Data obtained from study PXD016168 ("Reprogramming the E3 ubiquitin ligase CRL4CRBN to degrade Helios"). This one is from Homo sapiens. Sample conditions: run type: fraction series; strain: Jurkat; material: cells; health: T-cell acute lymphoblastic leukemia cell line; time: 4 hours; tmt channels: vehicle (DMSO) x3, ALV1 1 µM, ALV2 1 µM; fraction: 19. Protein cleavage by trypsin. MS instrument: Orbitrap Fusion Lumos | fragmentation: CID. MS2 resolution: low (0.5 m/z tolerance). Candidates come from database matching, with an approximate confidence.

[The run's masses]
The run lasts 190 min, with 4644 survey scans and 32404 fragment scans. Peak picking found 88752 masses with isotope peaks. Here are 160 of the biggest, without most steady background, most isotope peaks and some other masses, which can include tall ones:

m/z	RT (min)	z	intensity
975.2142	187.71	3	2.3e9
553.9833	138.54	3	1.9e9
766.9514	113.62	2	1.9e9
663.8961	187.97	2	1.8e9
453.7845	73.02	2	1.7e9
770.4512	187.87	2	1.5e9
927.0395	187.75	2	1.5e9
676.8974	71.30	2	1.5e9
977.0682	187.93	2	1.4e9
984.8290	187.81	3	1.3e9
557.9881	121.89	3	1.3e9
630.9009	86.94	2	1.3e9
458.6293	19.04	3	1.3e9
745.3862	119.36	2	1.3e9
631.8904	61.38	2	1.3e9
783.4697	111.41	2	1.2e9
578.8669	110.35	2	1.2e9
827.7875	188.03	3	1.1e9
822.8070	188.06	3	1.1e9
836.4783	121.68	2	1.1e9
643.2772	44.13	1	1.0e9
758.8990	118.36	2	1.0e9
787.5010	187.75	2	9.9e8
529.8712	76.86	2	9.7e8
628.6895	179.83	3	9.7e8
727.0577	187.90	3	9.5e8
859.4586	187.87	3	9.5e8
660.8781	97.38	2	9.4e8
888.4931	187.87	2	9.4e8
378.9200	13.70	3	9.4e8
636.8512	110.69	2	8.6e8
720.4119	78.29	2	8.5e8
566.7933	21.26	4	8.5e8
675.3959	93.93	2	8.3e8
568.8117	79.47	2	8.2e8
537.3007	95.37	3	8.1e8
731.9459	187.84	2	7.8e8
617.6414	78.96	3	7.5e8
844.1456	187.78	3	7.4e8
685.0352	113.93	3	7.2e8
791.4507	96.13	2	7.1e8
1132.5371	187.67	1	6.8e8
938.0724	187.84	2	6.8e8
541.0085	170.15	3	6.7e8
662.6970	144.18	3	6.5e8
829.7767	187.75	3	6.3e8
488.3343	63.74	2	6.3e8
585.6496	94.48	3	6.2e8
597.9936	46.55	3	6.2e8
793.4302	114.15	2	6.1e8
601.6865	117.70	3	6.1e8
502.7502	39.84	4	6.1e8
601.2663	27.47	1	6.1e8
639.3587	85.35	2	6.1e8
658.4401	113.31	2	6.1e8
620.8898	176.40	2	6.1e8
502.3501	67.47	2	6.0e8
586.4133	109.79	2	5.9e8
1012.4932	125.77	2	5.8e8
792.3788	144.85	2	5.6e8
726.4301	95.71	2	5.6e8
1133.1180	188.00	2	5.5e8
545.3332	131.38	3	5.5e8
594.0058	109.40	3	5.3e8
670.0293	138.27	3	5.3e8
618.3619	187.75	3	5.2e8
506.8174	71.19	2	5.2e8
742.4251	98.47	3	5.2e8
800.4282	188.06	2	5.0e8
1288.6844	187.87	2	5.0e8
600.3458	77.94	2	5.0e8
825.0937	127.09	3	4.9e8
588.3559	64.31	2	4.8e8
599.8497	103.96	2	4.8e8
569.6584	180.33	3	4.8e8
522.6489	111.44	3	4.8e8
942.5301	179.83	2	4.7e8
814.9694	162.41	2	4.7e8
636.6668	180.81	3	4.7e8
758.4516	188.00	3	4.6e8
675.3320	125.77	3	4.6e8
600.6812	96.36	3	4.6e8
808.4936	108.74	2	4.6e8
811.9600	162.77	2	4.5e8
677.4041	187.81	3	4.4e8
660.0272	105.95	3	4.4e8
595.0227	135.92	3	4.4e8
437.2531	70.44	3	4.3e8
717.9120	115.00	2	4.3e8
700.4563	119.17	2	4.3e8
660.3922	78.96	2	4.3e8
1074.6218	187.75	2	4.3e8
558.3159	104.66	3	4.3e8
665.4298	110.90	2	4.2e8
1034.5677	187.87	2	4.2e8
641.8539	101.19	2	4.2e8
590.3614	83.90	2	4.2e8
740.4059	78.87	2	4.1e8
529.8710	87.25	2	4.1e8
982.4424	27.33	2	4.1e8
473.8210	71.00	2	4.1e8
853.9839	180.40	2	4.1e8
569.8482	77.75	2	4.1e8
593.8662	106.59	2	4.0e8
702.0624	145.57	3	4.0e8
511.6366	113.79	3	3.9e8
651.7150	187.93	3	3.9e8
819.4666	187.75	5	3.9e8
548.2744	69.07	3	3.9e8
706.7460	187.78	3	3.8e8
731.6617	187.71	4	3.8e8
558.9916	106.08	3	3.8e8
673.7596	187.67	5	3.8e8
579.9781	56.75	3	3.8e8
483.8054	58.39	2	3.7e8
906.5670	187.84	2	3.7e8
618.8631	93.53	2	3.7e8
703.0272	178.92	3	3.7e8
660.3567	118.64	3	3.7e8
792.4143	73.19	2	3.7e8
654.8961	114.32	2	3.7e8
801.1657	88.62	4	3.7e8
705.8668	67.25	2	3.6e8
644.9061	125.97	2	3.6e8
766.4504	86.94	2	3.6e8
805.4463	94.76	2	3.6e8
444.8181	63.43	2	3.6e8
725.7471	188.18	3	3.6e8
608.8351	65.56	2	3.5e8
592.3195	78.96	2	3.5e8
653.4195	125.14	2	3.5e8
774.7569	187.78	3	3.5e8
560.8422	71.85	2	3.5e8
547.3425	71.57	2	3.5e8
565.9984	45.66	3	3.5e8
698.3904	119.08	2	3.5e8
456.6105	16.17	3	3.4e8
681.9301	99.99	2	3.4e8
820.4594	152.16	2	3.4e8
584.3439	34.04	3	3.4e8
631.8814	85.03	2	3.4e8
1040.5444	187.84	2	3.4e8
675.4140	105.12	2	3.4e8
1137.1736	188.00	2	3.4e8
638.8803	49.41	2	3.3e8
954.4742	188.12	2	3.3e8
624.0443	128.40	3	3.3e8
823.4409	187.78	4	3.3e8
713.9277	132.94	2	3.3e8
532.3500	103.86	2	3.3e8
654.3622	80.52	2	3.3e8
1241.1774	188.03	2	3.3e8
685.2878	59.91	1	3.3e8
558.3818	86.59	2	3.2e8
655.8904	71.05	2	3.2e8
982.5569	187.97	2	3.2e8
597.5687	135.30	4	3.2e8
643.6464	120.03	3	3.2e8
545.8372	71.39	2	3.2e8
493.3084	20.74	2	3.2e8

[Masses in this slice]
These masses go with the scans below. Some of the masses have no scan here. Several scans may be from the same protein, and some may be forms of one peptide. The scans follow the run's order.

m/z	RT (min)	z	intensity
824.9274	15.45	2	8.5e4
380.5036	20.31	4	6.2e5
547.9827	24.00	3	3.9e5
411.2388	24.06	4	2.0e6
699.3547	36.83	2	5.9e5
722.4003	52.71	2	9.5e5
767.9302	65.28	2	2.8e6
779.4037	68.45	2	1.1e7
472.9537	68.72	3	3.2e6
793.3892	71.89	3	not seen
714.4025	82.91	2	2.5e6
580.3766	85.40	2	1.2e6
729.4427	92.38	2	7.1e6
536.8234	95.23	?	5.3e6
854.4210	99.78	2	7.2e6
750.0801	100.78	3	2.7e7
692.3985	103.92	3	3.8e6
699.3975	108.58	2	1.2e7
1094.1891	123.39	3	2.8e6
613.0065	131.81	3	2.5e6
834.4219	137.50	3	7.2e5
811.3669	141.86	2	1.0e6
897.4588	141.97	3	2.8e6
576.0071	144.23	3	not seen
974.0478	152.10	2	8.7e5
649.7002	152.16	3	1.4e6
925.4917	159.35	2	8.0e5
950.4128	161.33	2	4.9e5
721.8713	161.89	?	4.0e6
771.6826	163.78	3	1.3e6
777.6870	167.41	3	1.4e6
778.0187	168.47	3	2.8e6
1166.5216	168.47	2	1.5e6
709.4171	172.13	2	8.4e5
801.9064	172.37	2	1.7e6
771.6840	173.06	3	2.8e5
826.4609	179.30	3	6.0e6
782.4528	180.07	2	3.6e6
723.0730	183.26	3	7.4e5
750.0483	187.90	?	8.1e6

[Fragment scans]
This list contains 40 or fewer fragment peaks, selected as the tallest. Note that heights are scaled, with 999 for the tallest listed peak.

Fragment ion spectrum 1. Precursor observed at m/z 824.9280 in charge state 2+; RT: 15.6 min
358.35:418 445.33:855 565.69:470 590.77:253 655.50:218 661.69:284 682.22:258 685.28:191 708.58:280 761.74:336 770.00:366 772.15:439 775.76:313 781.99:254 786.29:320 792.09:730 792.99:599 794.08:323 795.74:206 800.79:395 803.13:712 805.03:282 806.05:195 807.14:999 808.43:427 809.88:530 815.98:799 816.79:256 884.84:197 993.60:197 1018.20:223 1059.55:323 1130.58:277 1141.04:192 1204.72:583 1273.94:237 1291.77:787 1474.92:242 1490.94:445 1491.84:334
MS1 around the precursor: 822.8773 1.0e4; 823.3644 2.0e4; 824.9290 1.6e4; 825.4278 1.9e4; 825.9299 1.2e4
Fragment assignments: b1 (358.35) | b2 (445.33) | p-18^2 (815.98) | y11 (993.60) | b9 (1059.55) | b10 (1130.58) | y13 (1204.72) | y14 (1291.77) | b14 (1474.92)
Interpretation: [TMT6plex]-QSPNSSSAAASVASR [confident, 99%]

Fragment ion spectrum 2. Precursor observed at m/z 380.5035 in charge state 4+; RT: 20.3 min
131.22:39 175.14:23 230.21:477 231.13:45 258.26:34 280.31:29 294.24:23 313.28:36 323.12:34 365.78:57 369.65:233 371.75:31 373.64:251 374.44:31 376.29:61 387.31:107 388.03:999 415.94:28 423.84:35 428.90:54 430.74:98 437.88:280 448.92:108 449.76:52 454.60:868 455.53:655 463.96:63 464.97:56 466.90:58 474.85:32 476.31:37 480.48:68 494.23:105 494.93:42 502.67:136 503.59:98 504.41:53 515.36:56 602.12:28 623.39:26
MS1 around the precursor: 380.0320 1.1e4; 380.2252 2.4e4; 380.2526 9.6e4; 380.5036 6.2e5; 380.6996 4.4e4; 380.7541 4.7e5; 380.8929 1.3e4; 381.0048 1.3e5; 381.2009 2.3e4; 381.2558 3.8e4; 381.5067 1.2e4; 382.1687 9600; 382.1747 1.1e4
Fragment assignments: y4^2 (373.64) | b3^2 (387.31) | b4^2 (437.88) | y6^2 (466.90) | b5^2 (494.23) | y2-17 (515.36)
Interpretation: [TMT6plex]-K[TMT6plex]GETLRK[TMT6plex] [probable, 85%]

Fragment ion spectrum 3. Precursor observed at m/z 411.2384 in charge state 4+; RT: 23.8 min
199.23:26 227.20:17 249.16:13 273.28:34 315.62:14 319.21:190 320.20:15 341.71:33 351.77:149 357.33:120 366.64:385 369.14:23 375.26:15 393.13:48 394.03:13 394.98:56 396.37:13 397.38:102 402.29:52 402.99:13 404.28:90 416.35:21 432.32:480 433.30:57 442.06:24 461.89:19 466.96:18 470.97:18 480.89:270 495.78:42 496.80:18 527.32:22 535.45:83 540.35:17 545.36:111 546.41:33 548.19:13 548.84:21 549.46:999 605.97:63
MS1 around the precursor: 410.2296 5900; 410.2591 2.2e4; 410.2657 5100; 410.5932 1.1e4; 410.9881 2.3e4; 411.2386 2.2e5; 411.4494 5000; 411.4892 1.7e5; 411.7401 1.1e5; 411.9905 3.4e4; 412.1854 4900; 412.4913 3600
Fragment assignments: y5^2 (273.28) | y3 (319.21) | y6^2 (341.71) | b2^2 (351.77) | b5^3 (366.64) | y7-18^2 (397.38) | b6^3 (404.28) | b3^2 (416.35) | y4 (432.32) | y4 M+1 (433.30) | b4^2 (480.89) | y5-18 (527.32) | y5 (545.36) | y5 M+1 (546.41) | b5^2 (549.46) | b6^2 (605.97)
Interpretation: [TMT6plex]-K[TMT6plex]DEEHILSGR [confident, 99%]

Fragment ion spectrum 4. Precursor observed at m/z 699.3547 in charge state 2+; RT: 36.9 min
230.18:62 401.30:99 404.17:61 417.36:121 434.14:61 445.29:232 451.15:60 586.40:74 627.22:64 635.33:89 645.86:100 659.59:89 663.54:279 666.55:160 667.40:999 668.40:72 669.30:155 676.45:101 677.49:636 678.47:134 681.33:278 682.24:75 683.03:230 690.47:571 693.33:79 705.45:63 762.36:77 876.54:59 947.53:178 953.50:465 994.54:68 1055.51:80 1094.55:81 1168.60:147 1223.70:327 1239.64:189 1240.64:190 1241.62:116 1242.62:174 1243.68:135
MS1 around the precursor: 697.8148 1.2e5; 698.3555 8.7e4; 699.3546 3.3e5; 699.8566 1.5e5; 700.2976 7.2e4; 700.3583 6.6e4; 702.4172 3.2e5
Fragment assignments: a3 (417.36) | y3-17 (434.14) | b3 (445.29) | y3 (451.15) | y6-17 (676.45) | p-18^2 (690.47) | y6 (693.33) | b5 (705.45) | b6 (762.36) | b8 (947.53) | y8 (953.50) | b9 (1094.55) | b10 (1223.70)
Interpretation: [TMT6plex]-GGTPYGGQFER [confident, 99%]

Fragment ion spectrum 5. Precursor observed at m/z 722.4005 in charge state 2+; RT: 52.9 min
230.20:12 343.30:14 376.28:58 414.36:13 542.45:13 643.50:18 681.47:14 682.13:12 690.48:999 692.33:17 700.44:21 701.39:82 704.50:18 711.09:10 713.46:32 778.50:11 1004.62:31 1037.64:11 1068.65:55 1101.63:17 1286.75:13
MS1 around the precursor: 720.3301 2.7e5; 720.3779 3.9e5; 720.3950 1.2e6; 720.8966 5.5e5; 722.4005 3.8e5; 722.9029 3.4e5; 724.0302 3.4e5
Fragment assignments: b1 (343.30) | y1 (376.28) | b2 (414.36) | b3 (542.45) | b4 (643.50) | p-18^2 (713.46) | b7 (1068.65)
Interpretation: [TMT6plex]-LAQTYM[Oxidation]DK[TMT6plex] [probable, 90%]

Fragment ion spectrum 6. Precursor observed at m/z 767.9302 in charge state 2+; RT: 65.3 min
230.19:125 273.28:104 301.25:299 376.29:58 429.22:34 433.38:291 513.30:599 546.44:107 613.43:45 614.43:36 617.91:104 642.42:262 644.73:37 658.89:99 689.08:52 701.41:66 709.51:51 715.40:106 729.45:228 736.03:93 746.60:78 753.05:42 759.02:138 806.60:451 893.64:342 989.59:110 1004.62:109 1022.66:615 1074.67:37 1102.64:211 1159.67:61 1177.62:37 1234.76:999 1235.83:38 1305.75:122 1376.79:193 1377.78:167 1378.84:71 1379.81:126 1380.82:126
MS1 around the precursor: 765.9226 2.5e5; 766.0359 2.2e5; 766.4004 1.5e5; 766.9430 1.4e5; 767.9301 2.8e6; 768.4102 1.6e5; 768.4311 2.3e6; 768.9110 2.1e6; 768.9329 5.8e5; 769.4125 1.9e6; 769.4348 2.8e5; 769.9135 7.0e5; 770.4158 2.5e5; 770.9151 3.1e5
Fragment assignments: a1 (273.28) | b1 (301.25) | y1 (376.29) | y2 (433.38) | b3 (513.30) | y3 (546.44) | y9^2 (617.91) | b4 (642.42) | a5 (701.41) | y4 (709.51) | b5 (729.45) | p-18^2 (759.02) | y5 (806.60) | y6 (893.64) | b7 (989.59) | y7-18 (1004.62) | y7 (1022.66) | a8 (1074.67) | b8 (1102.64) | b9 (1159.67) | y9 (1234.76) | y9 M+1 (1235.83)
Interpretation: [TMT6plex]-APDESPYIGK[TMT6plex] [confident, 99%]

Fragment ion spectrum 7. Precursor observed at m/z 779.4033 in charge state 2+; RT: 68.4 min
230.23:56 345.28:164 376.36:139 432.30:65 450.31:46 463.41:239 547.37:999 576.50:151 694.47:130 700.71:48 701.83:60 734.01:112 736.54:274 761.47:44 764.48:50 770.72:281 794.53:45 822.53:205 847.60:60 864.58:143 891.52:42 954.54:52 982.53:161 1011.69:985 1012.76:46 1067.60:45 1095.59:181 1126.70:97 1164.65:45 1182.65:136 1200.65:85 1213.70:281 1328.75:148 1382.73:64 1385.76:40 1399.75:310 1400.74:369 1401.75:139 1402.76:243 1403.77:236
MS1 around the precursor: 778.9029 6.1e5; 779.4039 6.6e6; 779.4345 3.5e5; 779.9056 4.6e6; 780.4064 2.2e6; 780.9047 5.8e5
Fragment assignments: b1 (345.28) | y1 (376.36) | b2 (432.30) | y2 (463.41) | b3 (547.37) | y3 (576.50) | b4 (694.47) | y4 (736.54) | p-18^2 (770.72) | a5 (794.53) | b5 (822.53) | y5-17 (847.60) | y5 (864.58) | a6 (954.54) | b6 (982.53) | y6 (1011.69) | y6 M+1 (1012.76) | a7 (1067.60) | b7 (1095.59) | y7 (1126.70) | b8-18 (1164.65) | b8 (1182.65) | y8 (1213.70)
Interpretation: [TMT6plex]-DSDFQC[Carbamidomethyl]LSK[TMT6plex] [confident, 99%]

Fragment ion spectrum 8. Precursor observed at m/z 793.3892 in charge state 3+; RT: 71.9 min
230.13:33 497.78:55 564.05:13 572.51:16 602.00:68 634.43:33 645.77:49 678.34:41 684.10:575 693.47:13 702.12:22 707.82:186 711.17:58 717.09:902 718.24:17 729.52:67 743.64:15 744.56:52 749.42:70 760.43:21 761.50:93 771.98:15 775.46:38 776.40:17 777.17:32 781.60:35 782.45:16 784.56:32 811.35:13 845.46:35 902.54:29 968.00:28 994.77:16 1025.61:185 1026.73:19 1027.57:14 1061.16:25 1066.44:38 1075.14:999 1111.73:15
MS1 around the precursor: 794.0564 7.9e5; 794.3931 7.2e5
Fragment assignments: y2 (230.13) | b4^2 (497.78) | b6^2 (634.43) | b13^3 or y12-18^2 (684.10) | b14^3 (717.09) | b9^2 (777.17) | b10^2 (845.46) | b11^2 (902.54) | b12^2 (968.00) | b13^2 (1025.61) | b14^2 (1075.14)
Interpretation: [TMT6plex]-K[TMT6plex]YEDIC[Carbamidomethyl]PSTHNMDVPN [confident, 99%]

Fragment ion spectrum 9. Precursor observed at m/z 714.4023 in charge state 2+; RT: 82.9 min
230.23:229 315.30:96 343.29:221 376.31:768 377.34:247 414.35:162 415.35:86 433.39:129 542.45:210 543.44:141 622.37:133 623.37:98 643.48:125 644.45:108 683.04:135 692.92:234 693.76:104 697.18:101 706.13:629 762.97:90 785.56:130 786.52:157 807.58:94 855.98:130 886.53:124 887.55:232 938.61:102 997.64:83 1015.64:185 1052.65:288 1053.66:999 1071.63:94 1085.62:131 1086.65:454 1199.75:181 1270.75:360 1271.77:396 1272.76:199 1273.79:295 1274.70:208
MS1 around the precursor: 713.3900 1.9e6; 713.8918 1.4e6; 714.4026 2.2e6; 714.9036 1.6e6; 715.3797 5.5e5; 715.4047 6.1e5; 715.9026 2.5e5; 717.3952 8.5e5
Relative to scan 5, this peptide measures about 16.00 Da lighter. The peaks in common include scan 5's b1, b2, b3, b4 and y1. Shifted by that mass: that scan's b7 to 1052.65.
Fragment assignments: a1 (315.30) | b1 (343.29) | y1 (376.31) | y1 M+1 (377.34) | b2 (414.35) | b3 (542.45) | y3 (622.37) | b4 (643.48) | y4 (785.56) | y5 (886.53) | y6-17 (997.64) | b7 (1052.65) | y7 (1085.62)
Interpretation: [TMT6plex]-LAQTYMDK[TMT6plex] [confident, 99%]

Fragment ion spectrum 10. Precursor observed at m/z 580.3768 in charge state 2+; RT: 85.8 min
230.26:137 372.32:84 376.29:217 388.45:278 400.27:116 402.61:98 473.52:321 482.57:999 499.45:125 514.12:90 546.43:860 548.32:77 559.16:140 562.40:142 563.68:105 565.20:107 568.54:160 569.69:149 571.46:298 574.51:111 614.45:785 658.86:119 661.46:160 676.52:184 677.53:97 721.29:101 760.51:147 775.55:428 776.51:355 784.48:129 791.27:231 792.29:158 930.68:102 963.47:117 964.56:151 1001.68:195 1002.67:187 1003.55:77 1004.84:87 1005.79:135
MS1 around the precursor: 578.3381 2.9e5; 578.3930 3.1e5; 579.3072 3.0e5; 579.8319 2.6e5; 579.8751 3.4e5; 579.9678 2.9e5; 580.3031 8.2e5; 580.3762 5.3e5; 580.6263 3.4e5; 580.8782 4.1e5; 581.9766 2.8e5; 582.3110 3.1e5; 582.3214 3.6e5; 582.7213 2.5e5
Fragment assignments: a2 (372.32) | y1 (376.29) | b2 (400.27) | b3 (499.45) | y3 (546.43) | p-18^2 (571.46) | b4 (614.45) | y4 (661.46) | y5 (760.51) | b6 (784.48)
Interpretation: [TMT6plex]-LGVDIGK[TMT6plex] [possible, 55%]; alternatively [TMT6plex]-LGVIGDK[TMT6plex] [unlikely, 30%]
More than one sequence is compatible with the scan.

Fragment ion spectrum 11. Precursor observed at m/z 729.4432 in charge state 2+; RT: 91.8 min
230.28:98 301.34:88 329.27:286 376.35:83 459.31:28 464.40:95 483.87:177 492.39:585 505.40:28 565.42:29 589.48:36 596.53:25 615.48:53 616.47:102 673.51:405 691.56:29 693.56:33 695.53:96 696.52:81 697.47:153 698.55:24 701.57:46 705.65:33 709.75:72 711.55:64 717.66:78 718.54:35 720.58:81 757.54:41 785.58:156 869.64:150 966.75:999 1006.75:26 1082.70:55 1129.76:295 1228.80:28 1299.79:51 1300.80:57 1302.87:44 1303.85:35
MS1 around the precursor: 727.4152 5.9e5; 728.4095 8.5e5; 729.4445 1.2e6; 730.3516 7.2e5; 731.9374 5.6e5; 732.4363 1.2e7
Fragment assignments: a1 (301.34) | b1 (329.27) | y1 (376.35) | a2 (464.40) | y7^2 (483.87) | b2 (492.39) | y2 (505.40) | y8^2 (565.42) | b3 (589.48) | y4 (673.51) | p-18^2 (720.58) | a5 (757.54) | b5 (785.58) | y6 (869.64) | y7 (966.75) | b8 (1082.70) | y8 (1129.76)
Interpretation: [TMT6plex]-VYPPVPAEK[TMT6plex] [confident, 99%]

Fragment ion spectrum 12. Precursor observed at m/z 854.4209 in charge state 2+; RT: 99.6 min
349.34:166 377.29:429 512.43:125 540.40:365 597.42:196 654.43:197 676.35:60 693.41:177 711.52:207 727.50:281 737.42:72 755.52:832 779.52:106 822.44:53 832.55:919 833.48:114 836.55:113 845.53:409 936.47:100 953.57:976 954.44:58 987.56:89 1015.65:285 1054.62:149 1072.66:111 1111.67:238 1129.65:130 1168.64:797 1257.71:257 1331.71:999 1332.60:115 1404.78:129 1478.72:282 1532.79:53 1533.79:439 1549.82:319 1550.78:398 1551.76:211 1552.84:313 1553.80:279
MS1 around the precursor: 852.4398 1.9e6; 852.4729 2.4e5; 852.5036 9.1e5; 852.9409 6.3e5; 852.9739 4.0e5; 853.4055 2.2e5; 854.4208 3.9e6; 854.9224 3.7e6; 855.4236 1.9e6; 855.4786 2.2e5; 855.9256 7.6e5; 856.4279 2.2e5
Against scan 4, the neutral mass is about 310.13 Da heavier. Shared peaks include scan 4's y6 and y8. Moved by the same mass: scan 4's b3 to 755.52 (b5 here), b5 to 1015.65 (b7 here), b6 to 1072.66 (b8 here), b8 to 1257.71 (b10 here), b9 to 1404.78 (b11 here).
Fragment assignments: a1 (349.34) | b1 (377.29) | a2 (512.43) | b2 (540.40) | b3 (597.42) | b4 (654.43) | y6-17 (676.35) | y6 (693.41) | a5 (727.50) | b5-18 (737.42) | b5 (755.52) | p-18^2 (845.53) | y8-17 (936.47) | y8 (953.57) | y8 M+1 (954.44) | a7 (987.56) | b7 (1015.65) | y9 (1054.62) | b8 (1072.66) | y10 or b9-18 (1111.67) | b9 (1129.65) | y11 (1168.64) | b10 (1257.71) | y12 (1331.71) | y12 M+1 (1332.60) | b11 (1404.78) | b12 (1533.79)
Interpretation: [TMT6plex]-FYGGTPYGGQFER [confident, 99%]

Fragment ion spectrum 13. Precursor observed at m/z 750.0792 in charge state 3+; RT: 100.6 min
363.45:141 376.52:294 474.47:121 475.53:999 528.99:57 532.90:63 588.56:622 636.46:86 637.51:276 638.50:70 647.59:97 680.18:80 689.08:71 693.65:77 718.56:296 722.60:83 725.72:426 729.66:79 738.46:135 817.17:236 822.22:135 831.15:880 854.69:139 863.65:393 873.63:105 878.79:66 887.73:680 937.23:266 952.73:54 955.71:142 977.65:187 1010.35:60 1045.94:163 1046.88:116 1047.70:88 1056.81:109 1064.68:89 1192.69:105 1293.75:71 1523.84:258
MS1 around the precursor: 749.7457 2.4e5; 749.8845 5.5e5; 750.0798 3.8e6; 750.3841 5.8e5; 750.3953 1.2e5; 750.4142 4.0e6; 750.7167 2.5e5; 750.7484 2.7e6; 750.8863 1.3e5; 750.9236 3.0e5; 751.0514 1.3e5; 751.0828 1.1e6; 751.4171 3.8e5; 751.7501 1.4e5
Fragment assignments: y4^2 (363.45) | y1 (376.52) | b2 (474.47) | y2 (475.53) | y7^2 (528.99) | b7^2 (532.90) | y3 (588.56) | y9^2 (636.46) | b3 (637.51) | b9^2 (647.59) | b10-18^2 (689.08) | y10^2 (693.65) | a4 (722.60) | y4 (725.72) | b12-18^2 (822.22) | b12^2 (831.15) | y5 (854.69) | b5 (863.65) | b13-18^2 (878.79) | b13^2 (887.73) | b14^2 (937.23) | y14^2 (952.73) | y6 (955.71) | b6 (977.65) | y7 (1056.81) | b7 (1064.68) | b8 (1192.69) | b9 (1293.75) | b11 (1523.84)
Interpretation: [TMT6plex]-DEYLINSQTTEHIVK[TMT6plex] [confident, 99%]

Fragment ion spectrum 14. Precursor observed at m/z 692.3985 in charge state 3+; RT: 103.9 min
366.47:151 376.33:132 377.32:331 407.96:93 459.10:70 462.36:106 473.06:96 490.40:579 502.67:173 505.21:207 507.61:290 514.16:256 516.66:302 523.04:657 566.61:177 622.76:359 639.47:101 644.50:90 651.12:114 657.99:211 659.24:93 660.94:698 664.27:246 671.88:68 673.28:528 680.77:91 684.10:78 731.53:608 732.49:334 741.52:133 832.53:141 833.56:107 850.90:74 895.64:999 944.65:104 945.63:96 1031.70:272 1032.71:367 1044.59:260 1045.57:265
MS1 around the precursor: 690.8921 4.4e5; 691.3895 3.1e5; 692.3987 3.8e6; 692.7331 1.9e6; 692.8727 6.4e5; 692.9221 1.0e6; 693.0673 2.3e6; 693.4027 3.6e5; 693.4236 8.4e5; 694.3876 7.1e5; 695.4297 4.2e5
Fragment assignments: y4^2 (366.47) | y1 (376.33) | b7^2 (473.06) | b8-18^2 (507.61) | b8^2 (516.66) | y7^2 (523.04) | y8^2 (566.61) | b10^2 or y9^2 (622.76) | b11^2 (673.28) | y4 (731.53) | y4 M+1 (732.49) | y5 (832.53) | b7 (944.65) | b8 (1031.70) | y7 (1044.59)
Interpretation: K[TMT6plex]IFVGGLSPDTPEEK[TMT6plex] [likely, 80%]; alternatively [TMT6plex]-KIFVGGLSPDTPEEK[TMT6plex] [unlikely, 5%]
Same sequence; the site is what is uncertain.

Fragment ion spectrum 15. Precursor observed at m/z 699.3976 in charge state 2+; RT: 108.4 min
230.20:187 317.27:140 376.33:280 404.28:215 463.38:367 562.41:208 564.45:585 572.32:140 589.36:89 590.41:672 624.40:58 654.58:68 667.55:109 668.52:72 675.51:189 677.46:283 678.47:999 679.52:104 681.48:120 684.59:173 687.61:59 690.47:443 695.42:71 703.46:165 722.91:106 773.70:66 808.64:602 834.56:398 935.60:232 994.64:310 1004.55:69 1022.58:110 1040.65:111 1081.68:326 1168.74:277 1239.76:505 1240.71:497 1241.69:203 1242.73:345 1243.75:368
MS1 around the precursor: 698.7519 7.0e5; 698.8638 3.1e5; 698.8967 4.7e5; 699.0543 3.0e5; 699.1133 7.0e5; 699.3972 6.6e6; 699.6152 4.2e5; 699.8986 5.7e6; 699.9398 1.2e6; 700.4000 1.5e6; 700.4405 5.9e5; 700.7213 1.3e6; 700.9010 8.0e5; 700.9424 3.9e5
Fragment assignments: b1 (317.27) | y1 or a2 (376.33) | b2 (404.28) | y2 (463.38) | a3 (562.41) | y3 (564.45) | b3-18 (572.32) | b3 (590.41) | a4 (675.51) | y4-18 (677.46) | y4-17 (678.47) | y4-17 M+1 (679.52) | p-18^2 (690.47) | y4 (695.42) | b4 (703.46) | y5 (808.64) | b5 (834.56) | b6 (935.60) | y6 (994.64) | b7-18 (1004.55) | b7 (1022.58) | y7 (1081.68)
Interpretation: [TMT6plex]-SSWLMTSK[TMT6plex] [confident, 99%]

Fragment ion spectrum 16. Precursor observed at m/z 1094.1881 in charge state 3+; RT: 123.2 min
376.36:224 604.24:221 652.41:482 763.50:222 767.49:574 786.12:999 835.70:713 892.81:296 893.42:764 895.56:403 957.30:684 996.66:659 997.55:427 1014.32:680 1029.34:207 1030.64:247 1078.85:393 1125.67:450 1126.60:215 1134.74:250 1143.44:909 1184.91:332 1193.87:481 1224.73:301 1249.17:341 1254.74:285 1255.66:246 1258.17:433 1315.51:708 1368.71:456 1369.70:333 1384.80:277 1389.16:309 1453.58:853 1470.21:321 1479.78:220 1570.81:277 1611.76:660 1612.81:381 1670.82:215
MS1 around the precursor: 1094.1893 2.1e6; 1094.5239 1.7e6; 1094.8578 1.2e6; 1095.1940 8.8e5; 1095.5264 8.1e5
Fragment assignments: y1 (376.36) | y3 (652.41) | b5 (763.50) | y4 (767.49) | b12^2 (786.12) | b13^2 (835.70) | b14^2 (893.42) | y5 (895.56) | b15^2 (957.30) | y6 (996.66) | y6 M+1 (997.55) | b16^2 (1014.32) | y15^2 (1029.34) | b17^2 (1078.85) | y7 (1125.67) | y7 M+1 (1126.60) | b18^2 (1143.44) | b19^2 (1193.87) | b9 (1224.73) | y8 (1254.74) | y8 M+1 (1255.66) | b21^2 (1315.51) | y9 (1368.71) | y9 M+1 (1369.70) | b10 (1384.80) | b23^2 (1453.58) | y10-17 (1479.78) | b12 (1570.81) | y11 (1611.76) | y11 M+1 (1612.81)
Interpretation: [TMT6plex]-LPHSVTC[Carbamidomethyl]SLC[Carbamidomethyl]GEVDQNEETQDFEK[TMT6plex] [confident, 99%]

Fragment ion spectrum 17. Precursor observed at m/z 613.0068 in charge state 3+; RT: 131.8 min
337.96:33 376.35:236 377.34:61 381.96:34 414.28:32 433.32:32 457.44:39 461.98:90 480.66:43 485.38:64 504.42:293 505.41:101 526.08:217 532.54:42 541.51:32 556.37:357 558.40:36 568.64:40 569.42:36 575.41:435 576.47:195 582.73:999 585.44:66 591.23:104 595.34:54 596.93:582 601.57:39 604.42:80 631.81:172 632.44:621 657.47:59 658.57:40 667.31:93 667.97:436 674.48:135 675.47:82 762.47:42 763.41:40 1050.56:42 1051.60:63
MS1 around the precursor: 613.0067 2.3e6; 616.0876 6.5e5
Fragment assignments: y4^2 (337.96) | y1 (376.35) | y1 M+1 (377.34) | b6^2 (461.98) | y2 (504.42) | y2 M+1 (505.41) | b7^2 (526.08) | y3-17 (558.40) | y3 (575.41) | y3 M+1 (576.47) | b8^2 (582.73) | b9^2 (631.81) | y4-17 (657.47) | b10^2 (667.31) | y4 (674.48) | b5 (762.47) | b7 (1050.56)
Interpretation: [TMT6plex]-AAQDFC[Carbamidomethyl]QLVAQK[TMT6plex] [confident, 99%]

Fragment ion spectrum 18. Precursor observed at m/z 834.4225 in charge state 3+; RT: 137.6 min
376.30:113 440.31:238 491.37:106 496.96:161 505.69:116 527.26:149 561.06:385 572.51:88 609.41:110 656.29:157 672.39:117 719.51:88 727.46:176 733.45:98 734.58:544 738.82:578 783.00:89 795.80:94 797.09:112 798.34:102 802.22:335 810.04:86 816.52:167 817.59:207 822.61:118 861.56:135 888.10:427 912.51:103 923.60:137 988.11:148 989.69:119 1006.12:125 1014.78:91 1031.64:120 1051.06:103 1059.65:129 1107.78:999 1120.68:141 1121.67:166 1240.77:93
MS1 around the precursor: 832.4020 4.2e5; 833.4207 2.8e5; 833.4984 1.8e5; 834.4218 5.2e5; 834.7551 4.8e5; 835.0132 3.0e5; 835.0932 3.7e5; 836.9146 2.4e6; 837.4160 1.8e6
Fragment assignments: y4 (440.31) | y5 (527.26) | y6 (656.29) | b10-18^2 (672.39) | y7 (727.46) | b11^2 (738.82) | b12^2 (795.80) | b5 (861.56) | b14^2 (888.10) | y9 (912.51) | b15^2 (923.60) | b16^2 (988.11) | b6 (989.69) | b17^2 (1031.64) | b18-18^2 (1051.06)
Interpretation: [TMT6plex]-IYQNIQDGSLDLNAAESGVQH [probable, 90%]

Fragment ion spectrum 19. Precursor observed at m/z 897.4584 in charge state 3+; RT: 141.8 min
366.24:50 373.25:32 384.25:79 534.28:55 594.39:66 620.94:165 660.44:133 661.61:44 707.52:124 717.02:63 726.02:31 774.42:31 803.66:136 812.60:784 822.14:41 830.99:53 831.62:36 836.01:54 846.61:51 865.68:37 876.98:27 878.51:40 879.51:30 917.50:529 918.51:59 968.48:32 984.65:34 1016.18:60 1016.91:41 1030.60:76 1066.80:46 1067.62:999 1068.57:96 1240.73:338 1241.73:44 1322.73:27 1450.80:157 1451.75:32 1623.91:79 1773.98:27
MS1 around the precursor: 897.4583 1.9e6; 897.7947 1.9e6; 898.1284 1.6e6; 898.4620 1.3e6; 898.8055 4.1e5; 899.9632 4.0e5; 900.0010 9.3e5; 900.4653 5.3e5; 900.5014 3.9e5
Fragment assignments: y3 (373.25) | y11^2 (620.94) | b4 (660.44) | b4 M+1 (661.61) | b13-18^2 (717.02) | b13^2 (726.02) | b14^2 (774.42) | y15-18^2 (803.66) | y15^2 (812.60) | b15-18^2 (822.14) | b15^2 (830.99) | b16-18^2 (878.51) | y8 (917.50) | y8 M+1 (918.51) | b8 (968.48) | y20^2 (1016.18) | y9 (1030.60) | b9 (1067.62) | b9 M+1 (1068.57) | y11 (1240.73) | y11 M+1 (1241.73) | b12 (1322.73) | b13 (1450.80) | b13 M+1 (1451.75) | y15 (1623.91) | b16 (1773.98)
Interpretation: [TMT6plex]-MGNQPPGGVPGTQPLLPNSMDPTR [probable, 90%]

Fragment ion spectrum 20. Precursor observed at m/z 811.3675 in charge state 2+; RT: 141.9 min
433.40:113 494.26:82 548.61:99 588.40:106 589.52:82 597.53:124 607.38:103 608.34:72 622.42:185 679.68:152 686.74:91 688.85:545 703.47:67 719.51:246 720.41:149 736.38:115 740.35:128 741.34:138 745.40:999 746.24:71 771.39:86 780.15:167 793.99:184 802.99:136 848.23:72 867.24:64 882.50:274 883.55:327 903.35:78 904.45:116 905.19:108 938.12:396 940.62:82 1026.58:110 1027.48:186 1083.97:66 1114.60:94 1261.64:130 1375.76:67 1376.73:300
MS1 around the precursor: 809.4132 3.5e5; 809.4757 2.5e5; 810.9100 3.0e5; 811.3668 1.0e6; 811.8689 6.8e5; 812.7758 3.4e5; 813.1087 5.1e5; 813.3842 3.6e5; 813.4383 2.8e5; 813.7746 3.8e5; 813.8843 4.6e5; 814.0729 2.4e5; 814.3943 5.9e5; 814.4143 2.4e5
Fragment assignments: b4 (588.40) | b5 (719.51) | b5 M+1 (720.41) | y7 (740.35) | b6 (882.50) | y8 (903.35) | b8 (1026.58) | b11 (1375.76)
Interpretation: [TMT6plex]-SAAEMYGSSFDLD [likely, 80%]

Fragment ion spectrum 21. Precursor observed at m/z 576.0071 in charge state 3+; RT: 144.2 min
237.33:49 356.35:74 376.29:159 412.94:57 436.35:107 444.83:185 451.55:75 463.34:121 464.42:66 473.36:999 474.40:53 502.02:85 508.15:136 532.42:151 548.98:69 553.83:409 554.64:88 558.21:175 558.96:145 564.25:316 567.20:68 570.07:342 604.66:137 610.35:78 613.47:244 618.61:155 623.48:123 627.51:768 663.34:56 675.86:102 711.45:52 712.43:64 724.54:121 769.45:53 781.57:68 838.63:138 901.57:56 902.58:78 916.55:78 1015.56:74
Fragment assignments: y2^2 (237.33) | y1 (376.29) | y6^2 (444.83) | y2 (473.36) | y2 M+1 (474.40) | y8^2 (502.02) | b10^2 (553.83) | y9^2 (558.21) | p-18^3 (570.07) | b11-18^2 (618.61) | b11^2 (627.51) | b12^2 (675.86) | b5 (724.54) | b6 (781.57) | b7 (838.63)
Interpretation: [TMT6plex]-LPNGLGGPNGFPK[TMT6plex] [confident, 99%]

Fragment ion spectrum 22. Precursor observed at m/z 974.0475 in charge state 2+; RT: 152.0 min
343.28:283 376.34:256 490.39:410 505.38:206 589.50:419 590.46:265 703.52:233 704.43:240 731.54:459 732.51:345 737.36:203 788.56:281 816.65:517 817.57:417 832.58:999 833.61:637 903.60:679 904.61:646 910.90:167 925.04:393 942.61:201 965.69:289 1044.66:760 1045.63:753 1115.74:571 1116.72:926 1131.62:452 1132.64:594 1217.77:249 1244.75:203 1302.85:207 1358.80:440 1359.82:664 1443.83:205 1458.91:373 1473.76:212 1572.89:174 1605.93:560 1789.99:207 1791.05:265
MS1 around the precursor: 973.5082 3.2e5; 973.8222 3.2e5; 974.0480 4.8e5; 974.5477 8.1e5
Fragment assignments: b1 (343.28) | y1 (376.34) | b2 (490.39) | y2 (505.38) | b3 (589.50) | b5 (703.52) | y4 (731.54) | a6 (788.56) | b6 (816.65) | y5 (832.58) | y5 M+1 (833.61) | b7 (903.60) | y7 (1044.66) | b9 (1115.74) | y8 (1131.62) | y9 (1244.75) | y11 (1358.80)
Interpretation: [TMT6plex]-IFVGGLSPDTPEEK[TMT6plex] [confident, 99%]

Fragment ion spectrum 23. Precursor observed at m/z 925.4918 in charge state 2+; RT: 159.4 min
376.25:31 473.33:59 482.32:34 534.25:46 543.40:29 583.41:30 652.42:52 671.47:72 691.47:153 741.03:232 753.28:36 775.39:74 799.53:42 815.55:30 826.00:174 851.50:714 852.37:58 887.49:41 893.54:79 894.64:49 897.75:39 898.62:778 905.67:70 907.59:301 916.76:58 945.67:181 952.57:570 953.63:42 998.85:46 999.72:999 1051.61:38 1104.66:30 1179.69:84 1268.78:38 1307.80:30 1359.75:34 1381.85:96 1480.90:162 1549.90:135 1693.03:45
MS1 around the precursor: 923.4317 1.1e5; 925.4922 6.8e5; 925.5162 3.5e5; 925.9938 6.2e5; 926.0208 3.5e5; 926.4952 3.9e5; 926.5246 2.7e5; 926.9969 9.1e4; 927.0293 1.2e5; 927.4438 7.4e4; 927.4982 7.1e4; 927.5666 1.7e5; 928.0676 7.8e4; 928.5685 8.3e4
Fragment assignments: b3 (543.40) | b4 (671.47) | b5 (799.53) | y8 (851.50) | y8 M+1 (852.37) | b6 (898.62) | p-18^2 (916.76) | y9 (952.57) | y9 M+1 (953.63) | b7 (999.72) | y10 (1051.61) | y11 (1179.69) | b10 (1268.78) | y12 (1307.80) | b11 (1381.85) | b12 (1480.90) | b13-18 (1549.90)
Interpretation: [TMT6plex]-ELAQQVTPGDIVSTY [confident, 99%]

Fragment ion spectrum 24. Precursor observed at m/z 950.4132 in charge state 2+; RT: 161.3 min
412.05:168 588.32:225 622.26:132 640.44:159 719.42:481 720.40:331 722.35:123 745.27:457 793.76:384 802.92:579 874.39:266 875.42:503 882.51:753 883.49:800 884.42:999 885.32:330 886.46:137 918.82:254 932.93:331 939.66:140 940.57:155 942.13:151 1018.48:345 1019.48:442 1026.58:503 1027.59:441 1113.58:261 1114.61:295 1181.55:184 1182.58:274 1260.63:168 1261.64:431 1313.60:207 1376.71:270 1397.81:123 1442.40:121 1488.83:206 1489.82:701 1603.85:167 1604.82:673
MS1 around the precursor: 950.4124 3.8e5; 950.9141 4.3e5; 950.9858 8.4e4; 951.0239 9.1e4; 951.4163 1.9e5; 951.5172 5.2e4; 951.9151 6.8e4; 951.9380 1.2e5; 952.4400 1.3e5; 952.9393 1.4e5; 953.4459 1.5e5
Fragment assignments: y3 (412.05) | b4 (588.32) | y5-18 (622.26) | y5 (640.44) | b5 (719.42) | y7 (874.39) | b6 (882.51) | b7 (939.66) | y9 (1018.48) | b8 (1026.58) | b9 (1113.58) | y10 (1181.55) | b10 (1260.63) | b12 (1488.83) | b13 (1603.85)
Interpretation: [TMT6plex]-SAAEMYGSSFDLDYD [confident, 99%]

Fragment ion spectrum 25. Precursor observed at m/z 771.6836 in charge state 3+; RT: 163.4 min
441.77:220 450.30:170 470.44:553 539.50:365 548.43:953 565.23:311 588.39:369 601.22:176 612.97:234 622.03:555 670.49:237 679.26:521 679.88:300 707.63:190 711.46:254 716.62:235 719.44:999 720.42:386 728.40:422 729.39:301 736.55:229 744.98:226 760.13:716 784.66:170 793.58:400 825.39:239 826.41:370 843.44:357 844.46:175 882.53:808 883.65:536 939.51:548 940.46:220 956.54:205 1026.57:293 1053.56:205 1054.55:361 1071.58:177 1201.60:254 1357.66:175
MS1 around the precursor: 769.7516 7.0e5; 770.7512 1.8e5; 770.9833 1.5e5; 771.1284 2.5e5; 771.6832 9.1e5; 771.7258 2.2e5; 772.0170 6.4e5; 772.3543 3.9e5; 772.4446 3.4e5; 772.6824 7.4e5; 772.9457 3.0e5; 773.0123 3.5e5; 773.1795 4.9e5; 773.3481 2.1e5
Fragment assignments: no assignments
Interpretation: no confident match

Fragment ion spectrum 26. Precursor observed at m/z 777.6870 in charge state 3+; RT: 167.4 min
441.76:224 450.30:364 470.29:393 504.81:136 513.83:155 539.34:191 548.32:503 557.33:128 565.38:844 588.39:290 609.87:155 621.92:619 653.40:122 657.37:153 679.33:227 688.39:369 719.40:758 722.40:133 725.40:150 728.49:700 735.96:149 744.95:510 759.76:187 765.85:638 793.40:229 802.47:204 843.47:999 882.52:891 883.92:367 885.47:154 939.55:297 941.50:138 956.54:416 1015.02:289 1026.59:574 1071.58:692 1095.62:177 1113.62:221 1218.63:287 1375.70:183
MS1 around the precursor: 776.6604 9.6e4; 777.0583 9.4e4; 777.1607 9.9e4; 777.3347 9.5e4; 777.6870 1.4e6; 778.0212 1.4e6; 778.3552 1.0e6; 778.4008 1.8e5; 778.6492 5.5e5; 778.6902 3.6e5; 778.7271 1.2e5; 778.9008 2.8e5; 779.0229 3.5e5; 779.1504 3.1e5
Relative to scan 24, the neutral mass is about 431.23 Da heavier. The peaks in common include that scan's b4, b5, b6, b7, b8 and b9. Moved by the same mass: that scan's y3 to 843.47 (y6 here), y5 to 1071.58 (y8 here).
Fragment assignments: b6^2 (441.76) | y3 (450.30) | b8^2 (513.83) | b9-18^2 or y4-17 (548.32) | b9^2 (557.33) | y4 (565.38) | b4 (588.39) | y9^2 (609.87) | b10-18^2 (621.92) | y10^2 (653.40) | b11-18^2 (679.33) | b11^2 (688.39) | b5 (719.40) | y12^2 (725.40) | y5 (728.49) | b12-18^2 (735.96) | b12^2 (744.95) | b13-18^2 (793.40) | b13^2 (802.47) | y6 (843.47) | b6 (882.52) | b14^2 (883.92) | b7 (939.55) | b15^2 (941.50) | y7 (956.54) | b16^2 (1015.02) | b8 (1026.59) | y8 (1071.58) | b9-18 (1095.62) | b9 (1113.62) | y9 (1218.63) | b11 (1375.70)
Interpretation: [TMT6plex]-SAAEMYGSSFDLDYDFQR [confident, 99%]

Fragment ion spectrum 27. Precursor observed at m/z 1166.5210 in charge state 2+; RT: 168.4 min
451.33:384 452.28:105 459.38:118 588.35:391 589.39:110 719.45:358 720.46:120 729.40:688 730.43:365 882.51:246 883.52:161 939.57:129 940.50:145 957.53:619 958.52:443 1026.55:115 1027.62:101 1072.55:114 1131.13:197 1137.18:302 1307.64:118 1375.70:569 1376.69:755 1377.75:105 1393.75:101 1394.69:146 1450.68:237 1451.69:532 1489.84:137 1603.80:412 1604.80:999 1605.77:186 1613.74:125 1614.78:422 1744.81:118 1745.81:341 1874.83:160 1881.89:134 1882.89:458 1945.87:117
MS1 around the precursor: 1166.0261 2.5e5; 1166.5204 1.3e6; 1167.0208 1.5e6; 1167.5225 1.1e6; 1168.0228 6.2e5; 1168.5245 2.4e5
Compared with scan 26, the neutral mass is about 0.99 Da heavier. Recurring here: that scan's b4, b5, b6, b7, b8 and b11.
Fragment assignments: y3 (451.33) | y3 M+1 (452.28) | b3 (459.38) | b4 (588.35) | b4 M+1 (589.39) | b5 (719.45) | b5 M+1 (720.46) | y5 (729.40) | y5 M+1 (730.43) | b6 (882.51) | b6 M+1 (883.52) | b7 (939.57) | y7-17 (940.50) | y7 (957.53) | y7 M+1 (958.52) | b8 (1026.55) | y8 (1072.55) | b11 (1375.70) | y11 (1393.75) | y12 (1450.68) | b13 (1603.80) | y13 (1613.74) | y14 (1744.81) | b15 (1881.89)
Interpretation: [TMT6plex]-SAAEMYGSSFDLDYDFQ[Deamidated]R [probable, 95%]

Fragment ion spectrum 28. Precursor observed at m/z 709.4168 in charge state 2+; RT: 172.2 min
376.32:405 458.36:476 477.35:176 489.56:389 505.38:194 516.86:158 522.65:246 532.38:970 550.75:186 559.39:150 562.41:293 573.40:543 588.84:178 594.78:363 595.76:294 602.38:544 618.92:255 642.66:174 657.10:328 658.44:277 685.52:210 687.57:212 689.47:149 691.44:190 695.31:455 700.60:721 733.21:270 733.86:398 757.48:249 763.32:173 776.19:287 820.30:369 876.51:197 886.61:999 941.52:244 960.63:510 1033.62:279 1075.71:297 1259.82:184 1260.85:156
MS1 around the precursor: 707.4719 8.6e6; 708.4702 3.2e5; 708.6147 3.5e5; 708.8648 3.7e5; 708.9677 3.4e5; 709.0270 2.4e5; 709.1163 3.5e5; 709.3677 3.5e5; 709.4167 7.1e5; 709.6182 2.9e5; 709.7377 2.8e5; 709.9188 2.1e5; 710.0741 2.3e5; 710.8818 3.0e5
Fragment assignments: b2 (458.36) | y4 (532.38) | b3 (559.39) | b4 (658.44) | p-18^2 (700.60) | b5 (757.48) | b6 (886.61) | y8 (960.63) | b7 (1033.62) | y9 (1075.71)
Interpretation: [TMT6plex]-LDTVVEFPIR [confident, 99%]

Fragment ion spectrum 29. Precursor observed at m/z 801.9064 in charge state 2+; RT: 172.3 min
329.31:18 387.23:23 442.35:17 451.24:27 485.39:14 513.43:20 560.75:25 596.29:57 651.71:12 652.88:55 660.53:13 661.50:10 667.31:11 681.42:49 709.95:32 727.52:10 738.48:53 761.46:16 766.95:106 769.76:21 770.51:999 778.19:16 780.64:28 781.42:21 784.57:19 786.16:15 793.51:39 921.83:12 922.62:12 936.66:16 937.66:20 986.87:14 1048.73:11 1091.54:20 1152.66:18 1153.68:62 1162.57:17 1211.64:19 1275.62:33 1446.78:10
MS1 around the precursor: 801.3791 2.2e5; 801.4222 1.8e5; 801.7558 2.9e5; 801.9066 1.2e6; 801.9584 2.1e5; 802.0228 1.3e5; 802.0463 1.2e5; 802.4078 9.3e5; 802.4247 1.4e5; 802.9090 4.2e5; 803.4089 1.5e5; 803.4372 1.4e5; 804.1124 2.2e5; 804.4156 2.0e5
Fragment assignments: b1 (329.31) | y3 (451.24) | b3 (513.43) | b8 (1152.66)
Interpretation: [TMT6plex]-VLAFFETDM[Oxidation]ER [probable, 90%]

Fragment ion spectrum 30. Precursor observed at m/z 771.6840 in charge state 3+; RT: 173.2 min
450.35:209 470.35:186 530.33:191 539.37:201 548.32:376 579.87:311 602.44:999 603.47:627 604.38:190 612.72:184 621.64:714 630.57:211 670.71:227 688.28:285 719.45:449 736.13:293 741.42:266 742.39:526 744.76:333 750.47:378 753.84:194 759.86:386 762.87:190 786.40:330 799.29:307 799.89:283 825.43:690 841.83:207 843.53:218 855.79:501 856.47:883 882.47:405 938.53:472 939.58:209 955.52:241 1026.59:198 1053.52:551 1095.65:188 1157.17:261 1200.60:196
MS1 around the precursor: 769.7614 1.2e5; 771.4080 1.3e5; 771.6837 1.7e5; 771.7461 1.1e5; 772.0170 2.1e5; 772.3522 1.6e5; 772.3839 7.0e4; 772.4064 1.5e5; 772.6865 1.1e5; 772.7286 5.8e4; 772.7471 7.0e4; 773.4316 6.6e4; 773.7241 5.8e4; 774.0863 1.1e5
Fragment assignments: y3 (450.35) | y4-17 (530.33) | b9-18^2 (548.32) | b11^2 or y11^2 (688.28) | b5 (719.45) | b12-18^2 (736.13) | b12^2 (744.76) | y6 (825.43) | b6 (882.47) | y7 (938.53) | b8 (1026.59) | y8 (1053.52) | y9 (1200.60)
Interpretation: [TMT6plex]-SAAEMYGSSFDLDYD[Dehydrated]FQR [possible, 45%]; alternatively [TMT6plex]-SAAEMYGSSFDLD[Dehydrated]YDFQR [possible, 40%]
Same sequence; the site is what is uncertain.

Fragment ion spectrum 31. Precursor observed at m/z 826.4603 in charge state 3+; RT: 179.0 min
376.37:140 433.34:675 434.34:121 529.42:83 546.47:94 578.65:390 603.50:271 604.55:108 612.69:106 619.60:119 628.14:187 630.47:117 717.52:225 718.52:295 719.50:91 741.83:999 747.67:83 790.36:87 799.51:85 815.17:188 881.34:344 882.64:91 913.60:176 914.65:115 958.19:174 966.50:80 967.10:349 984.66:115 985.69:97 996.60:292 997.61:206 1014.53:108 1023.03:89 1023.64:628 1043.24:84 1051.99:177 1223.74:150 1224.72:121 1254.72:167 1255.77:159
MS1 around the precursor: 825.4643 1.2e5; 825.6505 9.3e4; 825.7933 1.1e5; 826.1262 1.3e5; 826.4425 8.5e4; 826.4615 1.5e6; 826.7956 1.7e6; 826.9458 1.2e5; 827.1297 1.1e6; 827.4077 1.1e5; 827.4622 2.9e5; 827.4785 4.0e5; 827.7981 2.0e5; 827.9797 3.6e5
Fragment assignments: y1 (376.37) | y2 (433.34) | y2 M+1 (434.34) | b3 (529.42) | y3 (546.47) | b10^2 (578.65) | y4 (603.50) | y4 M+1 (604.55) | y9^2 (612.69) | b11^2 (628.14) | b4 (630.47) | b5 (717.52) | y5 (718.52) | y5 M+1 (719.50) | b13^2 (741.83) | y12^2 (747.67) | y15^2 (881.34) | b7 (913.60) | b7 M+1 (914.65) | b8 (984.66) | y7 (996.60) | y7 M+1 (997.61) | y9 (1223.74) | y9 M+1 (1224.72) | b11 (1254.72) | b11 M+1 (1255.77)
Interpretation: [TMT6plex]-SVLTSPVANGVNLDYDGLGK[TMT6plex] [confident, 99%]

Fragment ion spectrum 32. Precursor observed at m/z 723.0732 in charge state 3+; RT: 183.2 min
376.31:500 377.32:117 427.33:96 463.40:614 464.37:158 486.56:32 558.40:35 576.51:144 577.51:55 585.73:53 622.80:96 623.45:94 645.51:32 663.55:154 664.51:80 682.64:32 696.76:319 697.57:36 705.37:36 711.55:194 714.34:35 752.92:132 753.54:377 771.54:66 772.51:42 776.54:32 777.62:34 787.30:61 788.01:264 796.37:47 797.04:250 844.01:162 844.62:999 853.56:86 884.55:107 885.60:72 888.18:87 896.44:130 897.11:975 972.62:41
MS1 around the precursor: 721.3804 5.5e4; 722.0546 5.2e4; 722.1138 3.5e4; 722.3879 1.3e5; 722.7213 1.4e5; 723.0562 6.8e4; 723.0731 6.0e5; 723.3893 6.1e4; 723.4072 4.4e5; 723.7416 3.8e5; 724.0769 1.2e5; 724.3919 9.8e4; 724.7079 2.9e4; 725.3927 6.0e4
Fragment assignments: y1 (376.31) | y1 M+1 (377.32) | y2 (463.40) | y2 M+1 (464.37) | y3-18 (558.40) | y3 (576.51) | y3 M+1 (577.51) | b10^2 (622.80) | y4-18 (645.51) | y4 (663.55) | y4 M+1 (664.51) | b11^2 (696.76) | b12^2 (752.92) | b5 (771.54) | b5 M+1 (772.51) | y5 (776.54) | b14-18^2 (844.01) | b6 (884.55) | b6 M+1 (885.60) | b15^2 (896.44)
Interpretation: [TMT6plex]-NAQEVLSSEGFLSLSK[TMT6plex] [probable, 90%]

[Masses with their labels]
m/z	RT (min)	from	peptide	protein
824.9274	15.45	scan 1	[TMT6plex]-QSPNSSSAAASVASR	IRF2BPL
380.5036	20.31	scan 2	[TMT6plex]-K[TMT6plex]GETLRK[TMT6plex]	DDX21
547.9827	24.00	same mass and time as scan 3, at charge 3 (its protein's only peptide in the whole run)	[TMT6plex]-K[TMT6plex]DEEHILSGR	GPALPP1 (rests on one peptide)
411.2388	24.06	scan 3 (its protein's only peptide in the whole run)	[TMT6plex]-K[TMT6plex]DEEHILSGR	GPALPP1 (rests on one peptide)
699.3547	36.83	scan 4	[TMT6plex]-GGTPYGGQFER	DDX21
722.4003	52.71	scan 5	[TMT6plex]-LAQTYM[Oxidation]DK[TMT6plex]	APPBP2
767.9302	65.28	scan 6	[TMT6plex]-APDESPYIGK[TMT6plex]	CNTRL
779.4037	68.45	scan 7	[TMT6plex]-DSDFQC[Carbamidomethyl]LSK[TMT6plex]	CNTRL
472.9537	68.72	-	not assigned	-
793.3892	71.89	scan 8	[TMT6plex]-K[TMT6plex]YEDIC[Carbamidomethyl]PSTHNMDVPN	EIF5A (or a close relative)
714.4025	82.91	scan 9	[TMT6plex]-LAQTYMDK[TMT6plex]	APPBP2
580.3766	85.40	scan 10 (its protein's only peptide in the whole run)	[TMT6plex]-LGVDIGK[TMT6plex] (uncertain)	SLC25A31, if the peptide is right (rests on one peptide)
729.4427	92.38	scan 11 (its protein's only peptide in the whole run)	[TMT6plex]-VYPPVPAEK[TMT6plex]	DNMT3A (rests on one peptide)
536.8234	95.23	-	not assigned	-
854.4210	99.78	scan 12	[TMT6plex]-FYGGTPYGGQFER	DDX21
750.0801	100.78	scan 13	[TMT6plex]-DEYLINSQTTEHIVK[TMT6plex]	IARS2
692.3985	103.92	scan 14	K[TMT6plex]IFVGGLSPDTPEEK[TMT6plex] (site uncertain)	HNRNPD
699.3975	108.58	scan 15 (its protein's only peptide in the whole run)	[TMT6plex]-SSWLMTSK[TMT6plex]	ERCC6L (rests on one peptide)
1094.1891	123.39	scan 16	[TMT6plex]-LPHSVTC[Carbamidomethyl]SLC[Carbamidomethyl]GEVDQNEETQDFEK[TMT6plex]	KDM2A
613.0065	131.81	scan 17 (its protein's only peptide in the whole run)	[TMT6plex]-AAQDFC[Carbamidomethyl]QLVAQK[TMT6plex]	NUS1 (rests on one peptide)
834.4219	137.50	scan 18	[TMT6plex]-IYQNIQDGSLDLNAAESGVQH	RAB14
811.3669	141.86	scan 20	[TMT6plex]-SAAEMYGSSFDLD (uncertain)	a variant or close relative of HNRNPC, if the peptide is right
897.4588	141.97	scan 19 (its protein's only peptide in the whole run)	[TMT6plex]-MGNQPPGGVPGTQPLLPNSMDPTR	SSBP3 (rests on one peptide)
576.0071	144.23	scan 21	[TMT6plex]-LPNGLGGPNGFPK[TMT6plex]	IRF2BPL
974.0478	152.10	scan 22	[TMT6plex]-IFVGGLSPDTPEEK[TMT6plex]	HNRNPD
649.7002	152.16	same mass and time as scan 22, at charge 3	[TMT6plex]-IFVGGLSPDTPEEK[TMT6plex]	HNRNPD
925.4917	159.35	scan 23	[TMT6plex]-ELAQQVTPGDIVSTY	BRD7
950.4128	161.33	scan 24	[TMT6plex]-SAAEMYGSSFDLDYD	a variant or close relative of HNRNPC
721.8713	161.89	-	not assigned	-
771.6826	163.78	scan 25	not assigned	-
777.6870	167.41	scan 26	[TMT6plex]-SAAEMYGSSFDLDYDFQR	a variant or close relative of HNRNPC
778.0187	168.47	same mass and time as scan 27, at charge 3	[TMT6plex]-SAAEMYGSSFDLDYDFQ[Deamidated]R	a variant or close relative of HNRNPC
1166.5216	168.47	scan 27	[TMT6plex]-SAAEMYGSSFDLDYDFQ[Deamidated]R	a variant or close relative of HNRNPC
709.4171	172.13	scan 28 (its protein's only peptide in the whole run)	[TMT6plex]-LDTVVEFPIR	USP4 (rests on one peptide)
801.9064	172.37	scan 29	[TMT6plex]-VLAFFETDM[Oxidation]ER	KIFBP
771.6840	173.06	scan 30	[TMT6plex]-SAAEMYGSSFDLDYD[Dehydrated]FQR (site uncertain)	a variant or close relative of HNRNPC
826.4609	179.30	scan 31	[TMT6plex]-SVLTSPVANGVNLDYDGLGK[TMT6plex]	KDM2A
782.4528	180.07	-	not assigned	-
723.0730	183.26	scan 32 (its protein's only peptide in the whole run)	[TMT6plex]-NAQEVLSSEGFLSLSK[TMT6plex]	BTBD9 (rests on one peptide)
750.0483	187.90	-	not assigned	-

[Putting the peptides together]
- Scans 1 and 21: 2 peptides of Probable E3 ubiquitin-protein ligase IRF2BPL (IRF2BPL, Q9H1B7). These scans cover residues 189-201 and 214-228 of its 796 residues.
- Scans 2, 4 and 12: 3 peptides of Nucleolar RNA helicase 2 (DDX21, Q9NR30). These scans cover residues 19-25 and 292-304 of its 783 residues.
- Scans 6 and 7: 2 peptides of Centriolin (CNTRL, Q7Z7A1). These scans cover residues 381-390 and 1530-1538 of its 2325 residues.
- Scans 14 and 22: 2 peptides of Heterogeneous nuclear ribonucleoprotein D0 (HNRNPD, Q14103). These scans cover residues 183-197 of its 355 residues.
- Scans 16 and 31: 2 peptides of Lysine-specific demethylase 2A (KDM2A, Q9Y2K7). These scans cover residues 390-409 and 614-637 of its 1162 residues.
- Scans 24, 26, 27 and 30: 2 peptides of Heterogeneous nuclear ribonucleoproteins C1/C2 (HNRNPC, P07910) or of its close relatives. Scan 20 may belong here too.